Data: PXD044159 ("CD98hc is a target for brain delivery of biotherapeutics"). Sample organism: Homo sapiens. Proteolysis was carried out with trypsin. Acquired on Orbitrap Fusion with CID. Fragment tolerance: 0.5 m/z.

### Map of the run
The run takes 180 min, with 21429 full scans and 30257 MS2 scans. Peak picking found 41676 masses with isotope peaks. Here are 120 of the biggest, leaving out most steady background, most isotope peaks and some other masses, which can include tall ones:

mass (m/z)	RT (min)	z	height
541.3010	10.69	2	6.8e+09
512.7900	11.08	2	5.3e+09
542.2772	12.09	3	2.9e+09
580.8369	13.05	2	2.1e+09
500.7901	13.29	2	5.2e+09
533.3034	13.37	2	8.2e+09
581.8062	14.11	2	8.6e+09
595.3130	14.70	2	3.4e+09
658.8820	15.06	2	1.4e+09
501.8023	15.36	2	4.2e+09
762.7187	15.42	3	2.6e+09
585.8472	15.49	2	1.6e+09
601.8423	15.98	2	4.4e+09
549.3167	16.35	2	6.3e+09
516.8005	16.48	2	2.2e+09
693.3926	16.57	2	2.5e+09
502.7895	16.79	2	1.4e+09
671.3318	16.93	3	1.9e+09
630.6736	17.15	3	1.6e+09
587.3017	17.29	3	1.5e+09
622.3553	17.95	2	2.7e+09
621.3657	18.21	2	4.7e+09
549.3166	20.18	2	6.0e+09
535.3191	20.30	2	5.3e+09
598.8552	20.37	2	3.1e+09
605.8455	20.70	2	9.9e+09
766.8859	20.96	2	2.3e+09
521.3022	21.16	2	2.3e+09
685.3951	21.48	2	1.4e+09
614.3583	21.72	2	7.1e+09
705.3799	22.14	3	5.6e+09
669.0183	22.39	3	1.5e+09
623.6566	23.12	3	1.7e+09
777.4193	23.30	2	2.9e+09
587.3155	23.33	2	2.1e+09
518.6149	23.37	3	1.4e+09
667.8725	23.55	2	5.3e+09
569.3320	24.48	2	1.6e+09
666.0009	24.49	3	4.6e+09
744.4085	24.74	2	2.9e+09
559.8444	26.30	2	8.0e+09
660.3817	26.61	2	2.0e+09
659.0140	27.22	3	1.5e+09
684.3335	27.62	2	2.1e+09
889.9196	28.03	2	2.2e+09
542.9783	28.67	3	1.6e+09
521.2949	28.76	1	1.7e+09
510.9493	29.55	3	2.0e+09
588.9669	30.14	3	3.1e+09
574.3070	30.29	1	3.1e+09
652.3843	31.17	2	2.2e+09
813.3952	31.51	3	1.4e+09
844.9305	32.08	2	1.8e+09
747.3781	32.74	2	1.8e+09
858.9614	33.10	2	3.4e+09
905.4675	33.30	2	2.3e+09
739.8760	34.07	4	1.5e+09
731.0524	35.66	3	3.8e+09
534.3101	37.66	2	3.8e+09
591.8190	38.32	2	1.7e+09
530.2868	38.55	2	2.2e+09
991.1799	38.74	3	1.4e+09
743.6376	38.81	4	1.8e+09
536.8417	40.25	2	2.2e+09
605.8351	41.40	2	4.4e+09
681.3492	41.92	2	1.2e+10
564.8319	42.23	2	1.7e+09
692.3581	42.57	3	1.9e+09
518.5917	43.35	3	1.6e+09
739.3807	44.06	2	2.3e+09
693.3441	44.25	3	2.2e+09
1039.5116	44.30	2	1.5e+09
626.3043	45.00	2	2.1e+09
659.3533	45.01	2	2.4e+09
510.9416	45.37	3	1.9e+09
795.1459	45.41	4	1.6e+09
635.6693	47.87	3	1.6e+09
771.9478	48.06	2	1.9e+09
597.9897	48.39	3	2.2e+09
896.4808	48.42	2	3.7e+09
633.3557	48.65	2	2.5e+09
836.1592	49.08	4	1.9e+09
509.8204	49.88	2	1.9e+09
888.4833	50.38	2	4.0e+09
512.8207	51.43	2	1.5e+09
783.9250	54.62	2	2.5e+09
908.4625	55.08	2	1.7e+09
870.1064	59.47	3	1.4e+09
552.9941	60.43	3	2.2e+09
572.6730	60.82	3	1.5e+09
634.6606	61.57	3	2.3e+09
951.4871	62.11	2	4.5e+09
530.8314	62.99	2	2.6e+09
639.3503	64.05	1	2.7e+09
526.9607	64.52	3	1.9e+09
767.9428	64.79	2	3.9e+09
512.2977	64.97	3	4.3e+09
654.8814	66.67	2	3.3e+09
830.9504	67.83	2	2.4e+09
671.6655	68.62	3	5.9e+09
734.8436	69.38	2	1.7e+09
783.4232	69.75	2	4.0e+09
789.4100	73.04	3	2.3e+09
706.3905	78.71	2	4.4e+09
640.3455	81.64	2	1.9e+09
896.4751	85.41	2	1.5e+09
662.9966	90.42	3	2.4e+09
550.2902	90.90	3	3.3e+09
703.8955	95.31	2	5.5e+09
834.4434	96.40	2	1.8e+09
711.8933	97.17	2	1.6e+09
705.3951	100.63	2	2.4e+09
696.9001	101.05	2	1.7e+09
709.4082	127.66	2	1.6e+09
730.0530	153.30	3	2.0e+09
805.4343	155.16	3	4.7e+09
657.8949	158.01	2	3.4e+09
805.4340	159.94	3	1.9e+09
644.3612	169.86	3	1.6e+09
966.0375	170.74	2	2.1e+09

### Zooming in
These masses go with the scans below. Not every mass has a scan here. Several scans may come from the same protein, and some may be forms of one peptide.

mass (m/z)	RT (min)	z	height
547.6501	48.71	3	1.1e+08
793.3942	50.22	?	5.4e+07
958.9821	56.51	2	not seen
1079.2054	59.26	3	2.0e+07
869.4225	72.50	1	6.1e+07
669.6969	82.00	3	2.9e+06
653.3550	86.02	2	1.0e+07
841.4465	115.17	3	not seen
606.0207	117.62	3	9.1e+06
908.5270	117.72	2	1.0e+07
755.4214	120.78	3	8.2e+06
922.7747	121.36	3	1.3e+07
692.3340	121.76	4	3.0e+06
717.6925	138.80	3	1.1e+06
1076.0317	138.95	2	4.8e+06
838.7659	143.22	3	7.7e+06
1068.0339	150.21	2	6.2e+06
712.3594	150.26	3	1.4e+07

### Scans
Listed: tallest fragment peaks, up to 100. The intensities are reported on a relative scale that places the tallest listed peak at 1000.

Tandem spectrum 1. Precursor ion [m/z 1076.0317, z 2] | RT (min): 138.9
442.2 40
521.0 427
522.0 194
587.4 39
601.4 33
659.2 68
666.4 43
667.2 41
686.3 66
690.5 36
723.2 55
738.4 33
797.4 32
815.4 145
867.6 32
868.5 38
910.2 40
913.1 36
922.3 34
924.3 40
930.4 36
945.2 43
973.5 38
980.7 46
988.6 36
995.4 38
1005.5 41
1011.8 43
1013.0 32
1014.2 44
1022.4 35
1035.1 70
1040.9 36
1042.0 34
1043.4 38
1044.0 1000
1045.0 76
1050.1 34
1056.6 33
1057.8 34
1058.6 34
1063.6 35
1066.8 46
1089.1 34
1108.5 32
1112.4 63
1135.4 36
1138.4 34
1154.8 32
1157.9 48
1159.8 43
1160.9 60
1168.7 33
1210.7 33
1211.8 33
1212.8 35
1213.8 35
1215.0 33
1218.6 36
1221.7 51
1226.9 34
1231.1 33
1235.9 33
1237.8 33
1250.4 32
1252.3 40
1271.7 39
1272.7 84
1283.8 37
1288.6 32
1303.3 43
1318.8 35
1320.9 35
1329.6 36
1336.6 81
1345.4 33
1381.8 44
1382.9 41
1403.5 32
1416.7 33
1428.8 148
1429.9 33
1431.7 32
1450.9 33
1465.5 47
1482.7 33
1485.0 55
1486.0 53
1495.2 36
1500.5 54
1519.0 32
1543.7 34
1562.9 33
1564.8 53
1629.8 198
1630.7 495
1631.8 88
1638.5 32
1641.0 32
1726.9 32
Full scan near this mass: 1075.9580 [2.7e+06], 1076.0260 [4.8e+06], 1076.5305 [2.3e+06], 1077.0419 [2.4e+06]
Match: [TMT6plex]-GSM[Oxidation]SDSANILDEVPFPAR - 0.98
Source protein: Membrane protein MLC1 (MLC1, Q15049)
Annotated peaks:
| m/z | ion |
|---|---|
| 1630.7 | y15 |
| 521.0 | b3 |
| 522.0 | b3 13C |
| 1428.8 | y13 |
| 815.4 | y7 |
| 1631.8 | y15 13C |
| 1336.6 | b11 |
| 686.3 | y6 |
| 723.2 | b5 |
| 1564.8 | b13 |
| 1221.7 | b10 |
| 1465.5 | b12 |
| 587.4 | y5 |
| 995.4 | b8 |
| 930.4 | y8 |
| 1543.7 | y14 |
| 1429.9 | y13 13C |
| 797.4 | y7-H2O |
| 1108.5 | b9 |

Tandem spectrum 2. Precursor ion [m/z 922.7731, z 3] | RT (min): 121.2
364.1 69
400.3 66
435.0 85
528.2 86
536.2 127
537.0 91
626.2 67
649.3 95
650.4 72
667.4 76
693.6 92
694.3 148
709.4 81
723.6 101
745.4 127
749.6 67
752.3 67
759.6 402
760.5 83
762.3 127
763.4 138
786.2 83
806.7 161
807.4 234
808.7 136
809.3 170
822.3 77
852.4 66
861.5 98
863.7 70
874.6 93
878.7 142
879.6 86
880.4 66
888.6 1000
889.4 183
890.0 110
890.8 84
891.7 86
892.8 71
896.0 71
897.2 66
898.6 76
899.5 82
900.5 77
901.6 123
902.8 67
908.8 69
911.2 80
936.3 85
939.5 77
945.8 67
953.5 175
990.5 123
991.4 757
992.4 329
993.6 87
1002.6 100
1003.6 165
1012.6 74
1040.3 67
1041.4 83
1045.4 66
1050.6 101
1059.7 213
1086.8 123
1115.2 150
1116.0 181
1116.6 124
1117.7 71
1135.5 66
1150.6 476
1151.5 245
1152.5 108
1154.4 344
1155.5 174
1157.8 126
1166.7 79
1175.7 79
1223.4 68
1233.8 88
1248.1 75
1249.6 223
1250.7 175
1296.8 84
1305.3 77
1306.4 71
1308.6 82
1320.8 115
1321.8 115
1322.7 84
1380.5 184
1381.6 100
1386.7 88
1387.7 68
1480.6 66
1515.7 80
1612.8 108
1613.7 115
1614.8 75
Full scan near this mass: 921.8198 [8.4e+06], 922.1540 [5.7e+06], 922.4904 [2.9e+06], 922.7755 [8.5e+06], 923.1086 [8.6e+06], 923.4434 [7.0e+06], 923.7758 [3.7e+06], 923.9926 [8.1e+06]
Match: [TMT6plex]-AVQC[Carbamidomethyl]TSDYPEHVC[Carbamidomethyl]EVLLTMER - 0.99
Source protein: Spliceosome associated factor 3, U4/U6 recycling protein (SART3, Q15020)
Annotated peaks:
| m/z | ion |
|---|---|
| 888.6 | y14 2+ |
| 991.4 | b7 |
| 1150.6 | y9 |
| 759.6 | b11 2+ |
| 1154.4 | b8 |
| 992.4 | b7 13C |
| 1151.5 | y9 13C |
| 807.4 | y13 2+ |
| 1249.6 | y10 |
| 1059.7 | b16 2+ |
| 1380.5 | b10 |
| 1116.0 | b17 2+ |
| 953.5 | b14 2+ |
| 1250.7 | y10 13C |
| 1155.5 | b8 13C |
| 809.3 | b12 2+ |
| 762.3 | y6 |
| 536.2 | y4 |
| 990.5 | y8 |
| 1613.7 | y13 13C |
| 1612.8 | y13 |
| 1050.6 | b16-H2O 2+ |
| 1381.6 | b10 13C |
| 861.5 | y7 |
| 649.3 | y5 |
| 1233.8 | y20 2+ |
| 1386.7 | y11 |
| 528.2 | b3 |
| 435.0 | y3 |
| 1296.8 | b20 2+ |
| 1515.7 | y12 |
| 1166.7 | b18 2+ |
| 1387.7 | y11 13C |
| 945.8 | y15 2+ |
| 400.3 | b2 |

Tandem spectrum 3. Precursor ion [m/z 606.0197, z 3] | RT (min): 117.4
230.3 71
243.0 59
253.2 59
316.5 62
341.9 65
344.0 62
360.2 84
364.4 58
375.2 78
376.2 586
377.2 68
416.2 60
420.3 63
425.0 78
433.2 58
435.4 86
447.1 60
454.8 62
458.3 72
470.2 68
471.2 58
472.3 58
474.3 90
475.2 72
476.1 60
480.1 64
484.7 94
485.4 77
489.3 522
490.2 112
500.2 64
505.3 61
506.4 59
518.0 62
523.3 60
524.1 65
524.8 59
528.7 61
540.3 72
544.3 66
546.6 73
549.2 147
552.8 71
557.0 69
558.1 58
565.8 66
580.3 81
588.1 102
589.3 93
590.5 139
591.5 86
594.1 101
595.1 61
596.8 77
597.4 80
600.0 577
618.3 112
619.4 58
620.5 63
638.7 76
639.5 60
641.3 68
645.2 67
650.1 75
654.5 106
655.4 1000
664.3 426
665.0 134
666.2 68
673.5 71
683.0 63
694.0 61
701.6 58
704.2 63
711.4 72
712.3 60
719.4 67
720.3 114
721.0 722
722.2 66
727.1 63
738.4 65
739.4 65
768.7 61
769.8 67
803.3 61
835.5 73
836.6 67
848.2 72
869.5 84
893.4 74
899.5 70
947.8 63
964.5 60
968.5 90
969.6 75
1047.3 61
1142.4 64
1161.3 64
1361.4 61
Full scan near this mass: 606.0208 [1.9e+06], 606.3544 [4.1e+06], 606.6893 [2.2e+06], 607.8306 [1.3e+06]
Match: [TMT6plex]-SPNLDLVETEIK[TMT6plex] - 0.99
Source protein: Rab3 GTPase-activating protein non-catalytic subunit (RAB3GAP2, Q9H2M9)
Annotated peaks:
| m/z | ion |
|---|---|
| 655.4 | b10-H2O 2+ |
| 721.0 | b11 2+ |
| 376.2 | y1 |
| 489.3 | y2 |
| 664.3 | b10 2+ |
| 549.2 | b8 2+ |
| 490.2 | y2 13C |
| 618.3 | y3 |
| 588.1 | y8 2+ |
| 484.7 | b7 2+ |
| 474.3 | y6 2+ |
| 968.5 | b7 |
| 435.4 | b6 2+ |
| 869.5 | b6 |
| 360.2 | y4 2+ |
| 377.2 | y1 13C |
| 641.3 | b4 |
| 719.4 | y4 |
| 738.4 | b5-H2O |
| 500.2 | a3 |
| 472.3 | y2-NH3 |
| 619.4 | y3 13C |

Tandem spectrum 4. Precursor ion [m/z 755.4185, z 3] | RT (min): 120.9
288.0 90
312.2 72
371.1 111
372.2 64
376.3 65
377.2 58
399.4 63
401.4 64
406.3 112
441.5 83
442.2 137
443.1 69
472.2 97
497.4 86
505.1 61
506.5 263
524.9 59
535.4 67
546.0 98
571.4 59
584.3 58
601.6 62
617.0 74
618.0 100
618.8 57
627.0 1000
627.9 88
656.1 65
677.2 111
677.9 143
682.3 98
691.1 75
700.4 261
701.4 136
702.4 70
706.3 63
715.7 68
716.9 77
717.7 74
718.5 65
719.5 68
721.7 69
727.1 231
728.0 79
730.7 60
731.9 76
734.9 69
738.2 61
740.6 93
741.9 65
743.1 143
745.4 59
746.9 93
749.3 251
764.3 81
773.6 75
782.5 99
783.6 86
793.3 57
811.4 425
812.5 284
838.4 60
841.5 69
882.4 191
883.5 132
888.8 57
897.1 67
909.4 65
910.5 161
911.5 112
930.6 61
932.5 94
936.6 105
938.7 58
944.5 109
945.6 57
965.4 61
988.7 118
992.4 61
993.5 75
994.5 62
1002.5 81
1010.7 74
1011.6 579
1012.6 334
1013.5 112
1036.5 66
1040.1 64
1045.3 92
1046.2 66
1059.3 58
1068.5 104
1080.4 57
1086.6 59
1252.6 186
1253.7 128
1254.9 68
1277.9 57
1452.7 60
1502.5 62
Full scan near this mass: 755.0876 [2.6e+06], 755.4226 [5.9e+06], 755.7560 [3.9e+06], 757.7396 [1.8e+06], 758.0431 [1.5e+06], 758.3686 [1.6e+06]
Match: [TMT6plex]-ELVEPLTPSGEAPNQ[Deamidated]ALLR - 0.85; [TMT6plex]-ELVEPLTPSGEAPN[Deamidated]QALLR - 0.10
These differ only in where the modification sits.
Source protein: Epidermal growth factor receptor (EGFR, P00533)
Annotated peaks, taking the likeliest candidate:
| m/z | ion |
|---|---|
| 627.0 | b10 2+ |
| 1011.6 | b7 |
| 812.5 | y7 |
| 506.5 | b7 2+ or y9 2+ |
| 700.4 | b4 |
| 727.1 | b12 2+ |
| 1252.6 | b10 |
| 910.5 | b6 |
| 677.9 | y13 2+ |
| 442.2 | y8 2+ |
| 701.4 | b4 13C |
| 883.5 | y8 |
| 911.5 | b6 13C |
| 944.5 | y18-H2O 2+ |
| 618.0 | b10-H2O 2+ |
| 682.3 | b4-H2O or b11-H2O 2+ |
| 472.2 | b2 or y4 |
| 932.5 | b16 2+ |
| 535.4 | y10 2+ |
| 401.4 | y3 |
| 1452.7 | b12 |
| 571.4 | b3 |

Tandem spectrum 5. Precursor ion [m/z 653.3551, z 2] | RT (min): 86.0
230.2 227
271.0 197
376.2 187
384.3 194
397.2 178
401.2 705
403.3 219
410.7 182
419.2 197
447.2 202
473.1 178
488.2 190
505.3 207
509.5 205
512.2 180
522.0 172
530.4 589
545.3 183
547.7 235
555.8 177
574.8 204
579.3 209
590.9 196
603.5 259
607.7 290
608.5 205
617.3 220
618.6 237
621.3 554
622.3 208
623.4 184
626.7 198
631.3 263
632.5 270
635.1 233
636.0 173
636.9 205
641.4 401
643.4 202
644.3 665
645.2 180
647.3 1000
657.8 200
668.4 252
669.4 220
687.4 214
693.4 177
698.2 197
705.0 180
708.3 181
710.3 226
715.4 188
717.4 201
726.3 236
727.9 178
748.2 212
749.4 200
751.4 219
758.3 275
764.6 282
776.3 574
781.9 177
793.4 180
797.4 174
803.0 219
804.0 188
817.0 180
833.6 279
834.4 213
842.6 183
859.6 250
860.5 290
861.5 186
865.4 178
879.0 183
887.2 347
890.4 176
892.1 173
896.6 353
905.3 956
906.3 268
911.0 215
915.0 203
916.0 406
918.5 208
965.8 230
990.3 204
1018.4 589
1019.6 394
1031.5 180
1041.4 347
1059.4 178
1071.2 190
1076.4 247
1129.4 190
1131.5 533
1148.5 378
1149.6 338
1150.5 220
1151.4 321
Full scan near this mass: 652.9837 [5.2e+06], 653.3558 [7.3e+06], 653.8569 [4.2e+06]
Match: [TMT6plex]-GC[Carbamidomethyl]TVEELLR - 0.99
Source protein: RAS guanyl-releasing protein 2 (RASGRP2, Q7LDG7)
Annotated peaks:
| m/z | ion |
|---|---|
| 647.3 | b4 |
| 905.3 | b6 |
| 401.2 | y3 |
| 644.3 | parent-H2O 2+ |
| 1018.4 | b7 |
| 530.4 | y4 |
| 776.3 | b5 |
| 1131.5 | b8 |
| 758.3 | y6 or b5-H2O |
| 906.3 | b6 13C |
| 859.6 | y7 |
| 447.2 | b2 |
| 419.2 | a2 |
| 384.3 | y3-NH3 |
| 512.2 | y4-H2O |

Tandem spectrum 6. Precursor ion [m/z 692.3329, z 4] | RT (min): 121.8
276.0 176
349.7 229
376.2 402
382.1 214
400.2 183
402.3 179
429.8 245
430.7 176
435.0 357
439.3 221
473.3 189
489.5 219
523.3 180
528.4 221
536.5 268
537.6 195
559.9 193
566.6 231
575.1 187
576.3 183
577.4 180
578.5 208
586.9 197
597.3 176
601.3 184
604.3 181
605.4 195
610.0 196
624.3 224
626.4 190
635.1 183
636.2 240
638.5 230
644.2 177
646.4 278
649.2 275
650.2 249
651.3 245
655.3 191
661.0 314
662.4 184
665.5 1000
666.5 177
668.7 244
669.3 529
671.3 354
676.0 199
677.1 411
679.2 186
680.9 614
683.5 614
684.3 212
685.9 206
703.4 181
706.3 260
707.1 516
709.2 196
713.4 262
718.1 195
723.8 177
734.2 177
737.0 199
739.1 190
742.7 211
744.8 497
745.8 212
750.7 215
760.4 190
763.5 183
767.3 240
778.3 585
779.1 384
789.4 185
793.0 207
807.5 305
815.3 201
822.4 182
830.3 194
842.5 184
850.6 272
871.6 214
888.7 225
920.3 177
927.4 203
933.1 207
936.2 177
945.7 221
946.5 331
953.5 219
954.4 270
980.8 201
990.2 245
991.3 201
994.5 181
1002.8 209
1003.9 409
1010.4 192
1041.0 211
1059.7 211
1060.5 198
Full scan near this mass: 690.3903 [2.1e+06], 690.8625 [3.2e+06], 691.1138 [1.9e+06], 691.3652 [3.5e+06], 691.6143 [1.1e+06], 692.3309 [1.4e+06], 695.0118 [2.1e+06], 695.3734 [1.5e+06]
The same neutral mass as scan 2, in a different charge state. Shared peaks include scan 2's b2, b3, b14 2+, b16 2+, y3 and y5.
Match: [TMT6plex]-AVQC[Carbamidomethyl]TSDYPEHVC[Carbamidomethyl]EVLLTMER - 0.95
Source protein: Spliceosome associated factor 3, U4/U6 recycling protein (SART3, Q15020)
Annotated peaks:
| m/z | ion |
|---|---|
| 435.0 | y3 |
| 671.3 | b4-NH3 |
| 649.2 | y5 |
| 528.4 | b3 |
| 953.5 | b14 2+ |
| 1059.7 | b16 2+ |
| 1002.8 | b15 2+ |
| 789.4 | b5 |
| 400.2 | b2 |

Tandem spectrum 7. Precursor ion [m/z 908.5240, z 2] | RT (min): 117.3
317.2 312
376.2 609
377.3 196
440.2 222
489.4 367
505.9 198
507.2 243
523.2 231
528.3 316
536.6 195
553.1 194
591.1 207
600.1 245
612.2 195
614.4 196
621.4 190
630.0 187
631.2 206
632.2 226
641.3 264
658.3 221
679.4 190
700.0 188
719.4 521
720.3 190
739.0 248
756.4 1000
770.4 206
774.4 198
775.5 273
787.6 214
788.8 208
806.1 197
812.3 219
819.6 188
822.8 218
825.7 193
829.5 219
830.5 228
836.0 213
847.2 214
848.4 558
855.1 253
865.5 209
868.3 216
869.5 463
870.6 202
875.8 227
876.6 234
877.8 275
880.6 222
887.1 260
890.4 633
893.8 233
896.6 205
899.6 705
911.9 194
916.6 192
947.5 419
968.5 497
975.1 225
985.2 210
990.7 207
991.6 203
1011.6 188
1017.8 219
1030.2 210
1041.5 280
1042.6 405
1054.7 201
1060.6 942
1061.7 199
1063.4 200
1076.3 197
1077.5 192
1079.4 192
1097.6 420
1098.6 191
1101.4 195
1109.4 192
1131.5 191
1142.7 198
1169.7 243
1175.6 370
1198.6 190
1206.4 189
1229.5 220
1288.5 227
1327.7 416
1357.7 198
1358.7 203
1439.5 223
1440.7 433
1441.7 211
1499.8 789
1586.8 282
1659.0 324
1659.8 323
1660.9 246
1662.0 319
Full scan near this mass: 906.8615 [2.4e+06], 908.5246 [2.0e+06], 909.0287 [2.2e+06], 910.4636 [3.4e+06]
Same neutral mass as scan 3, in a different charge state and at about the same time. Recurring here: that scan's b4, b6, b7, y1, y2 and y4.
Match: [TMT6plex]-SPNLDLVETEIK[TMT6plex] - 0.99
Source protein: Rab3 GTPase-activating protein non-catalytic subunit (RAB3GAP2, Q9H2M9)
Annotated peaks:
| m/z | ion |
|---|---|
| 756.4 | b5 |
| 1060.6 | y7 |
| 1499.8 | y11 |
| 899.6 | parent-H2O 2+ |
| 376.2 | y1 |
| 848.4 | y5 |
| 719.4 | y4 |
| 968.5 | b7 |
| 869.5 | b6 |
| 1440.7 | b11 |
| 1097.6 | b8 |
| 947.5 | y6 |
| 1327.7 | b10 |
| 1175.6 | y8 |
| 489.4 | y2 |
| 528.3 | b3 |
| 317.2 | b1 |
| 641.3 | b4 |
| 830.5 | y5-H2O |
| 1441.7 | b11 13C |
| 870.6 | b6 13C |
| 1061.7 | y7 13C |
| 377.3 | y1 13C |
| 1098.6 | b8 13C |
| 720.3 | y4 13C |
| 1198.6 | b9 |

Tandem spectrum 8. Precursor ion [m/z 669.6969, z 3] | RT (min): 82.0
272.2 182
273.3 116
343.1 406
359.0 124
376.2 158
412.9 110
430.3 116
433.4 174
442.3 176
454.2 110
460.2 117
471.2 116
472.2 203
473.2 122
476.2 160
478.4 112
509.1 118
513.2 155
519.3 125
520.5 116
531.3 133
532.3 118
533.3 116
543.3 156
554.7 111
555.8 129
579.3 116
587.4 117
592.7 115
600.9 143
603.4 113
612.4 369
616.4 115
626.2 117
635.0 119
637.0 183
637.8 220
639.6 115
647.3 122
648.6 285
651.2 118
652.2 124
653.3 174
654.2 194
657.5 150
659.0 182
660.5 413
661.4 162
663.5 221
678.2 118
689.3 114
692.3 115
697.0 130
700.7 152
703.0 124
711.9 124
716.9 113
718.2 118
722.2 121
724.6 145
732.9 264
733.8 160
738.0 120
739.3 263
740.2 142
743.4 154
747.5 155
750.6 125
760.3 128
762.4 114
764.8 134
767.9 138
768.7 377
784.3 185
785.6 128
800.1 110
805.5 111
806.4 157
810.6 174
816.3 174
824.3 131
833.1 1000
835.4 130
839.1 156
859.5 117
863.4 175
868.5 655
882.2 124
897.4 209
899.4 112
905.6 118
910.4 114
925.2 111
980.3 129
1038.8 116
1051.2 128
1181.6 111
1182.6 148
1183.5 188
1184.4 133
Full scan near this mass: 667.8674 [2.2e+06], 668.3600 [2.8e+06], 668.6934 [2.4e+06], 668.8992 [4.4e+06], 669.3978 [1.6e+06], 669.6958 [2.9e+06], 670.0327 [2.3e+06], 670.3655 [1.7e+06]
Match: YK[TMT6plex]PYEEALLQAEAPR - 0.99
Source protein: Spliceosome associated factor 3, U4/U6 recycling protein (SART3, Q15020)
Annotated peaks:
| m/z | ion |
|---|---|
| 833.1 | b12 2+ |
| 868.5 | b13 2+ |
| 343.1 | y3 |
| 768.7 | b11 2+ |
| 612.4 | b8 2+ |
| 732.9 | b10 2+ |
| 897.4 | y8 |
| 472.2 | y4 |
| 784.3 | y7 |
| 272.2 | y2 |
| 653.3 | y6-H2O |
| 543.3 | y5 |
| 555.8 | b7 2+ |
| 910.4 | b5 |
| 454.2 | y4-H2O |

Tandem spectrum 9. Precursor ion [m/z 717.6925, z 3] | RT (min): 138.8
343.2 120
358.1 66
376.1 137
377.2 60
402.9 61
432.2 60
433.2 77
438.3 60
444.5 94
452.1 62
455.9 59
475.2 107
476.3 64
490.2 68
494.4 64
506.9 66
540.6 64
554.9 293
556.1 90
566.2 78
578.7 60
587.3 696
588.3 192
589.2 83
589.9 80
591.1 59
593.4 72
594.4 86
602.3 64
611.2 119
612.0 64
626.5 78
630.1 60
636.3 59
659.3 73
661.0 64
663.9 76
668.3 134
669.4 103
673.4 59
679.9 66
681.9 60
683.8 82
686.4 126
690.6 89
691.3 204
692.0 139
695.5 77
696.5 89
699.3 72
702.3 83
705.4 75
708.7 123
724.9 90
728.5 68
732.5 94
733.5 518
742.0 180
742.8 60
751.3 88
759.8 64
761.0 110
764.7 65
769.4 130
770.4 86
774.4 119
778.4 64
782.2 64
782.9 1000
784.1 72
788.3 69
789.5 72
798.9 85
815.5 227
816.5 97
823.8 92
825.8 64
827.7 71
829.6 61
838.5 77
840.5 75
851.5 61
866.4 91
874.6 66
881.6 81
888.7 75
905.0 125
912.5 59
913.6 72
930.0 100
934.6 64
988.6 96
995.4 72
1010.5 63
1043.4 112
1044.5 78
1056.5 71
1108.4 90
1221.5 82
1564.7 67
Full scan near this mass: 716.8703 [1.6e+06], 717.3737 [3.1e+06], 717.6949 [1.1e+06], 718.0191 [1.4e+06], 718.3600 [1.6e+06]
Same neutral mass as scan 1, at another charge and at about the same time. Shared peaks include scan 1's b8, b9, b10, b13, y5, y6 and y7.
Match: [TMT6plex]-GSM[Oxidation]SDSANILDEVPFPAR - 0.99
Source protein: Membrane protein MLC1 (MLC1, Q15049)
Annotated peaks:
| m/z | ion |
|---|---|
| 782.9 | b13 2+ |
| 587.3 | y5 |
| 733.5 | b12 2+ |
| 554.9 | b9 2+ |
| 815.5 | y7 |
| 588.3 | y5 13C |
| 668.3 | y6-H2O |
| 686.4 | y6 |
| 905.0 | b15 2+ |
| 343.2 | y3 |
| 611.2 | b10 2+ |
| 1043.4 | y9 |
| 816.5 | y7 13C |
| 1108.4 | b9 |
| 1221.5 | b10 |
| 881.6 | b7 |
| 1044.5 | y9 13C |
| 995.4 | b8 |
| 490.2 | y4 |
| 1564.7 | b13 |
| 912.5 | y8-H2O |

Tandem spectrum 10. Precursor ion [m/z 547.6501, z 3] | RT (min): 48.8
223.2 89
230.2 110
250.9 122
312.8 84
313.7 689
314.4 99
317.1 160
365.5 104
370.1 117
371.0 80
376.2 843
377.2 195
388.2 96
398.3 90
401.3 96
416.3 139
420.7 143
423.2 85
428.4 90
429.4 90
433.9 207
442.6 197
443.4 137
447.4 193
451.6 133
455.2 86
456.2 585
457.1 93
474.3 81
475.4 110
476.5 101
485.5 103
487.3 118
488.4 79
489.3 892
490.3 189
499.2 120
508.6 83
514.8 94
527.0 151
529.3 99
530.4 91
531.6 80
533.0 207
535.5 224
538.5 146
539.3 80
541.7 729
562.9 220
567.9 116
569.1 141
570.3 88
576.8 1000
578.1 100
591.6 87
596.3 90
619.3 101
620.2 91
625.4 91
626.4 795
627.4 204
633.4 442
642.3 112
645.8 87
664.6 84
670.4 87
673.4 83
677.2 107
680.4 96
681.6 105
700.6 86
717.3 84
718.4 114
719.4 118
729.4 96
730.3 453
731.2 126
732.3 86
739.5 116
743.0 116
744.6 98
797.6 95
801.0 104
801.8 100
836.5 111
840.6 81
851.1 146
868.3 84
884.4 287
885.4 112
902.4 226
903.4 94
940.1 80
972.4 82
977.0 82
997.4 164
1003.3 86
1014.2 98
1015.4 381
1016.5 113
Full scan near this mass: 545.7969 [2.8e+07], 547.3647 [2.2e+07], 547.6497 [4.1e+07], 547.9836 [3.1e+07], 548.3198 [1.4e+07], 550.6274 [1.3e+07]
Match: [TMT6plex]-AGEQDATIHLK[TMT6plex] - 0.99
Source protein: Neural cell adhesion molecule 1 (NCAM1, P13591)
Annotated peaks:
| m/z | ion |
|---|---|
| 576.8 | b9 2+ |
| 489.3 | y2 |
| 376.2 | y1 |
| 626.4 | y3 |
| 541.7 | parent-H2O 3+ |
| 313.7 | y3 2+ |
| 456.2 | y6 2+ |
| 730.3 | b5 |
| 633.4 | b10 2+ |
| 1015.4 | b8 |
| 902.4 | b7 |
| 627.4 | y3 13C |
| 377.2 | y1 13C |
| 490.3 | y2 13C |
| 420.7 | y5 2+ |
| 731.2 | b5 13C |
| 487.3 | b3 |
| 739.5 | y4 |
| 1016.5 | b8 13C |
| 642.3 | y9 2+ |
| 401.3 | b6 2+ |
| 903.4 | b7 13C |

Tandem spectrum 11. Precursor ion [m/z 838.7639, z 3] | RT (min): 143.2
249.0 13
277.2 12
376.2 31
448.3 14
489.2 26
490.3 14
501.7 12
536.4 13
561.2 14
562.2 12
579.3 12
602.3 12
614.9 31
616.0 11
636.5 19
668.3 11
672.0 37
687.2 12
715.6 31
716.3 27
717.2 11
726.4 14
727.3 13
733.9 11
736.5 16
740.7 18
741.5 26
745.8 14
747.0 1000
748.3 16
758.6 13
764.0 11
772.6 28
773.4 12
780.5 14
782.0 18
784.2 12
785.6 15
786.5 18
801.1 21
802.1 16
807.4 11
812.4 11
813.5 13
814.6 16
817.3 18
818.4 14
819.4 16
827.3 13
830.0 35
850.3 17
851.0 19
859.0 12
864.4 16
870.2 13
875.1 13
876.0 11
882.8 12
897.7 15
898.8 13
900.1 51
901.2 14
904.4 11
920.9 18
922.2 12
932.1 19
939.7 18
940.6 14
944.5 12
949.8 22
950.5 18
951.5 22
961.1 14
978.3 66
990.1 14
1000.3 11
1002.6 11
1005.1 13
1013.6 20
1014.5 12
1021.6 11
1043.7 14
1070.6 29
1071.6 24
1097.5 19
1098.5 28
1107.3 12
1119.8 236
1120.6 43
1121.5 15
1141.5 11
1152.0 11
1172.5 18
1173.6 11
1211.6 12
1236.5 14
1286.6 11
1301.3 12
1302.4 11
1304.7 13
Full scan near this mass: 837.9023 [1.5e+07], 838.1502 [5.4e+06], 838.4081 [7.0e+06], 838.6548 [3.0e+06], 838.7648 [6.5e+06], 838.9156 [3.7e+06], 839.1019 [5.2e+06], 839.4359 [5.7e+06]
Match: LYPWGVVEVENPEHNDFLK[TMT6plex] - 0.99
Source protein: Septin-2 (SEPTIN2, Q15019)
Annotated peaks:
| m/z | ion |
|---|---|
| 747.0 | y17 3+ |
| 1119.8 | y17 2+ |
| 978.3 | y15 2+ |
| 900.1 | y13 2+ |
| 672.0 | y9 2+ |
| 376.2 | y1 |
| 614.9 | y8 2+ |
| 716.3 | b6 |
| 489.2 | y2 |
| 949.8 | y14 2+ |
| 801.1 | y18 3+ |
| 717.2 | b6 13C |

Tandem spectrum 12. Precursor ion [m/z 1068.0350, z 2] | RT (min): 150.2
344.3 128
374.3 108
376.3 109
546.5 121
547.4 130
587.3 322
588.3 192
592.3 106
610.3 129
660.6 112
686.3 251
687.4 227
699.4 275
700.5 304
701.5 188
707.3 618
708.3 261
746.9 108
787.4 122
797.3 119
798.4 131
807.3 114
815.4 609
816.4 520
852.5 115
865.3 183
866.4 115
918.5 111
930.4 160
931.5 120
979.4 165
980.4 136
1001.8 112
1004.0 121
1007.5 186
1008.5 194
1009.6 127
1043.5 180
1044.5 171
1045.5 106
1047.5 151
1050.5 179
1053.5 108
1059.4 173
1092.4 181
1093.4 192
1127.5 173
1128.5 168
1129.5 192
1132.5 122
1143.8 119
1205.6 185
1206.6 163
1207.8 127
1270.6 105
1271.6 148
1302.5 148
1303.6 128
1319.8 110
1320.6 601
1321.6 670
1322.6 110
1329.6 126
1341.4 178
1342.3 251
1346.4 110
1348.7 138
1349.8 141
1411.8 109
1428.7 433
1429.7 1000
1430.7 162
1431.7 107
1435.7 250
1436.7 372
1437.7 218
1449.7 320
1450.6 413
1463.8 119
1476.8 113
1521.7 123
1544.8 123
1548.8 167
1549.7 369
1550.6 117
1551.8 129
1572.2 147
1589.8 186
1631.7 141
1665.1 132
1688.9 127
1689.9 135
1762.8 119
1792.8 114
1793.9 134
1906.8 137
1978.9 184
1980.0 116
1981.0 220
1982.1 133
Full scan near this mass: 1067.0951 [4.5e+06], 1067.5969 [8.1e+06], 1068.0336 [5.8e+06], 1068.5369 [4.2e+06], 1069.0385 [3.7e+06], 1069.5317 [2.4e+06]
Against scan 1, this peptide measures about 15.99 Da lighter. The peaks in common include that scan's y5, y6, y7, y8 and y13. Shifted by that mass: scan 1's b5 to 707.3, b8 to 979.4, b9 to 1092.4, b10 to 1205.6, b11 to 1320.6.
Match: [TMT6plex]-GSMSDSANILDEVPFPAR - 0.99
Source protein: Membrane protein MLC1 (MLC1, Q15049)
Annotated peaks:
| m/z | ion |
|---|---|
| 707.3 | b5 |
| 815.4 | y7 |
| 1320.6 | b11 |
| 1428.7 | y13 |
| 587.3 | y5 |
| 1449.7 | b12 |
| 708.3 | b5 13C |
| 686.3 | y6 |
| 1205.6 | b10 |
| 865.3 | b7 |
| 1092.4 | b9 |
| 1043.5 | y9 |
| 1548.8 | b13 |
| 979.4 | b8 |
| 1206.6 | b10 13C |
| 930.4 | y8 |
| 1302.5 | b11-H2O |
| 1793.9 | b15 13C |
| 798.4 | y7-NH3 |
| 931.5 | y8 13C |
| 866.4 | b7 13C |
| 1792.8 | b15 |
| 374.3 | b2 |
| 592.3 | b4 |
| 1270.6 | y11 |

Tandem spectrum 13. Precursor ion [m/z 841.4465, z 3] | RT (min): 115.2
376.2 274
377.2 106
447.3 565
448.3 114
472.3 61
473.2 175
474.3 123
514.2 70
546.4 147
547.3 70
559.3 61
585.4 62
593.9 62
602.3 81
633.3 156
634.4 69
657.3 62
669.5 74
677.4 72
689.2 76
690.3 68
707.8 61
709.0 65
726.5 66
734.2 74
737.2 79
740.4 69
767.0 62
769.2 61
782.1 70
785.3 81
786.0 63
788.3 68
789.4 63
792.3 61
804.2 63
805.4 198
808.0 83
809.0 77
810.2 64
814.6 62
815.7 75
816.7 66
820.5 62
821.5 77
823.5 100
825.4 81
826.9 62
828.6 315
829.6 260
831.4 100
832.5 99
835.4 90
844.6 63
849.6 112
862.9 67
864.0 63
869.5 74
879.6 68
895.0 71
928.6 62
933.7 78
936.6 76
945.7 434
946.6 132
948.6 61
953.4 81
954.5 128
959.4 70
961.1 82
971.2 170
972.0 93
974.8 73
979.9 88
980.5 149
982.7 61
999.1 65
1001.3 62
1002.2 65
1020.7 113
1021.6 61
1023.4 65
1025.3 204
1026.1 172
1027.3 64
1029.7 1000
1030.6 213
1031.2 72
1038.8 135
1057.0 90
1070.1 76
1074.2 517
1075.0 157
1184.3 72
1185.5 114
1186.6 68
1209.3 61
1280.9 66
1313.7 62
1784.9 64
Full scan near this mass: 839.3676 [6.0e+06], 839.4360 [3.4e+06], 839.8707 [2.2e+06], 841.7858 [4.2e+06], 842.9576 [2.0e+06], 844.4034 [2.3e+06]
Match: [TMT6plex]-ELETQLLEQC[Carbamidomethyl]TVDTSVAK[TMT6plex] - 0.90
Source protein: Actin-related protein 10 (ACTR10, Q9NZ32)
Annotated peaks:
| m/z | ion |
|---|---|
| 1029.7 | b16-H2O 2+ |
| 447.3 | y2 |
| 1074.2 | b17 2+ |
| 945.7 | b14 2+ |
| 828.6 | b12-H2O 2+ |
| 376.2 | y1 |
| 633.3 | y4 |
| 546.4 | y3 |
| 1038.8 | b16 2+ |
| 448.3 | y2 13C |
| 1185.5 | b8 |
| 849.6 | y6 |
| 831.4 | y6-H2O |
| 835.4 | parent-H2O 3+ |
| 979.9 | b15-H2O 2+ |
| 669.5 | y10 2+ |
| 895.0 | b13 2+ |
| 547.3 | y3 13C |
| 634.4 | y4 13C |
| 1186.6 | b8 13C |
| 1313.7 | b9 |
| 657.3 | b9 2+ |
| 472.3 | b2 |
| 948.6 | y7 |

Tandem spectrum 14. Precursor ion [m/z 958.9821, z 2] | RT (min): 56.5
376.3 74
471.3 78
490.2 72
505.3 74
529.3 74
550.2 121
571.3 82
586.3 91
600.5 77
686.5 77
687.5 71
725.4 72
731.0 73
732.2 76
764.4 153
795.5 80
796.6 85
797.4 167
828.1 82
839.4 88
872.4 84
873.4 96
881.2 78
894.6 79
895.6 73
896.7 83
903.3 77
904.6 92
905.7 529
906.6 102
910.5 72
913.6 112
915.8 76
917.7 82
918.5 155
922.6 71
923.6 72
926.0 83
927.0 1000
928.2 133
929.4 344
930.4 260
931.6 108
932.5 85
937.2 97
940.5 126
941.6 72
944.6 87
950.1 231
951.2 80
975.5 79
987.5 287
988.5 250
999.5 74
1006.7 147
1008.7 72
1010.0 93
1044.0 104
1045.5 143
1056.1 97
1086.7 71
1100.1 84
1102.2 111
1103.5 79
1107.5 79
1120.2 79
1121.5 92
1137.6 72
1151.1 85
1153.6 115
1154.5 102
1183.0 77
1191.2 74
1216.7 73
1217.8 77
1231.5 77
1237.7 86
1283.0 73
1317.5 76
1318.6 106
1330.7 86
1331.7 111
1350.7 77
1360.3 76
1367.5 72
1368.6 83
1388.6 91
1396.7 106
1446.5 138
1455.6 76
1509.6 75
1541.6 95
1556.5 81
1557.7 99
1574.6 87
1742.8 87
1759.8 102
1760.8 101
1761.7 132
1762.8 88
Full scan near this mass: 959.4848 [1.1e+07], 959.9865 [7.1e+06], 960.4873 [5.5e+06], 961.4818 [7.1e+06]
Match: [TMT6plex]-LQGASWDTQN[Deamidated]GPQER - 0.80; none of these - 0.20
Source protein: Membrane protein MLC1 (MLC1, Q15049), if the peptide is right
Annotated peaks:
| m/z | ion |
|---|---|
| 987.5 | b7 |
| 930.4 | y8 |
| 950.1 | parent-H2O 2+ |
| 1045.5 | y9 |
| 1446.5 | y13 |
| 1331.7 | b10 |
| 931.6 | y8 13C |
| 1318.6 | y11 |
| 1557.7 | y14-NH3 |
| 586.3 | y5 |
| 1388.6 | b11 |
| 1742.8 | b14 |
| 1574.6 | y14 |
| 872.4 | b6 |
| 571.3 | a4 |
| 471.3 | b2 |
| 1231.5 | y10 |
| 686.5 | b5 |
| 529.3 | y4 |
| 1216.7 | b9 |

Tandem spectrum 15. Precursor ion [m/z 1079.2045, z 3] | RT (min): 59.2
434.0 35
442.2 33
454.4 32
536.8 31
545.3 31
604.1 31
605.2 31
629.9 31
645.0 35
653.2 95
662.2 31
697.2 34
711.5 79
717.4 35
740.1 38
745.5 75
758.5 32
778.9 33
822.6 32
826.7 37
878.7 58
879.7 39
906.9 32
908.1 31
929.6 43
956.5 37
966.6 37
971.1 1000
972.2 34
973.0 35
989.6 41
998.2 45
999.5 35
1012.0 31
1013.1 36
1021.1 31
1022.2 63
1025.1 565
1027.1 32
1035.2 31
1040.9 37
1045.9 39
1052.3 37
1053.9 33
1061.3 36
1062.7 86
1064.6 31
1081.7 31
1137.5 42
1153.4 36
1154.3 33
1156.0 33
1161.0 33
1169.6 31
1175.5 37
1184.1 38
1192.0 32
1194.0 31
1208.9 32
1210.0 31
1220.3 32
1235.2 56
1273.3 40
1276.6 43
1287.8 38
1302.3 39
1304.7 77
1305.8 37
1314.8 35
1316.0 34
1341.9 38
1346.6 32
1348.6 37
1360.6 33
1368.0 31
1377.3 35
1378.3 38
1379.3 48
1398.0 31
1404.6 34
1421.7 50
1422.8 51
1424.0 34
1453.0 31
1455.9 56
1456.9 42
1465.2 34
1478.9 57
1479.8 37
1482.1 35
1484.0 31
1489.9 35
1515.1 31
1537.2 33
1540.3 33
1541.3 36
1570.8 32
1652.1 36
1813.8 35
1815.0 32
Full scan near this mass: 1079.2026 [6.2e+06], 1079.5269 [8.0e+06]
Match: no peptide assigned

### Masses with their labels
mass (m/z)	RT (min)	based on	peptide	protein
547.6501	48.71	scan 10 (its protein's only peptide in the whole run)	[TMT6plex]-AGEQDATIHLK[TMT6plex]	NCAM1 (rests on one peptide)
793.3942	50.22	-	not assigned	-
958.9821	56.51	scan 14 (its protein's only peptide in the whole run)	[TMT6plex]-LQGASWDTQN[Deamidated]GPQER (uncertain)	MLC1, if the peptide is right (rests on one peptide)
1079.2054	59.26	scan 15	not assigned	-
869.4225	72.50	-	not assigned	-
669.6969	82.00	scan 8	YK[TMT6plex]PYEEALLQAEAPR	SART3
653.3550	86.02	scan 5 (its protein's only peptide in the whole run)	[TMT6plex]-GC[Carbamidomethyl]TVEELLR	RASGRP2 (rests on one peptide)
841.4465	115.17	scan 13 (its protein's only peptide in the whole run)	[TMT6plex]-ELETQLLEQC[Carbamidomethyl]TVDTSVAK[TMT6plex]	ACTR10 (rests on one peptide)
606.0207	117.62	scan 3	[TMT6plex]-SPNLDLVETEIK[TMT6plex]	RAB3GAP2
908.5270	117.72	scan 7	[TMT6plex]-SPNLDLVETEIK[TMT6plex]	RAB3GAP2
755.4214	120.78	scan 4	[TMT6plex]-ELVEPLTPSGEAPNQ[Deamidated]ALLR (site uncertain)	EGFR
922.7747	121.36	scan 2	[TMT6plex]-AVQC[Carbamidomethyl]TSDYPEHVC[Carbamidomethyl]EVLLTMER	SART3
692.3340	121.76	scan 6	[TMT6plex]-AVQC[Carbamidomethyl]TSDYPEHVC[Carbamidomethyl]EVLLTMER	SART3
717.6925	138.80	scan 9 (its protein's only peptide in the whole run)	[TMT6plex]-GSM[Oxidation]SDSANILDEVPFPAR	MLC1 (rests on one peptide)
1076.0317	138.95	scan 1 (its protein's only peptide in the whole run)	[TMT6plex]-GSM[Oxidation]SDSANILDEVPFPAR	MLC1 (rests on one peptide)
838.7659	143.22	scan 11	LYPWGVVEVENPEHNDFLK[TMT6plex]	SEPTIN2
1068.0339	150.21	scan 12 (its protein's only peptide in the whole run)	[TMT6plex]-GSMSDSANILDEVPFPAR	MLC1 (rests on one peptide)
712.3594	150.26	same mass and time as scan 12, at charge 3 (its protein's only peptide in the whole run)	[TMT6plex]-GSMSDSANILDEVPFPAR	MLC1 (rests on one peptide)

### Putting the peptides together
- Scans 2, 6 and 8: 2 peptides of Spliceosome associated factor 3, U4/U6 recycling protein (SART3, Q15020). These scans cover residues 295-309 and 534-554 of its 963 residues.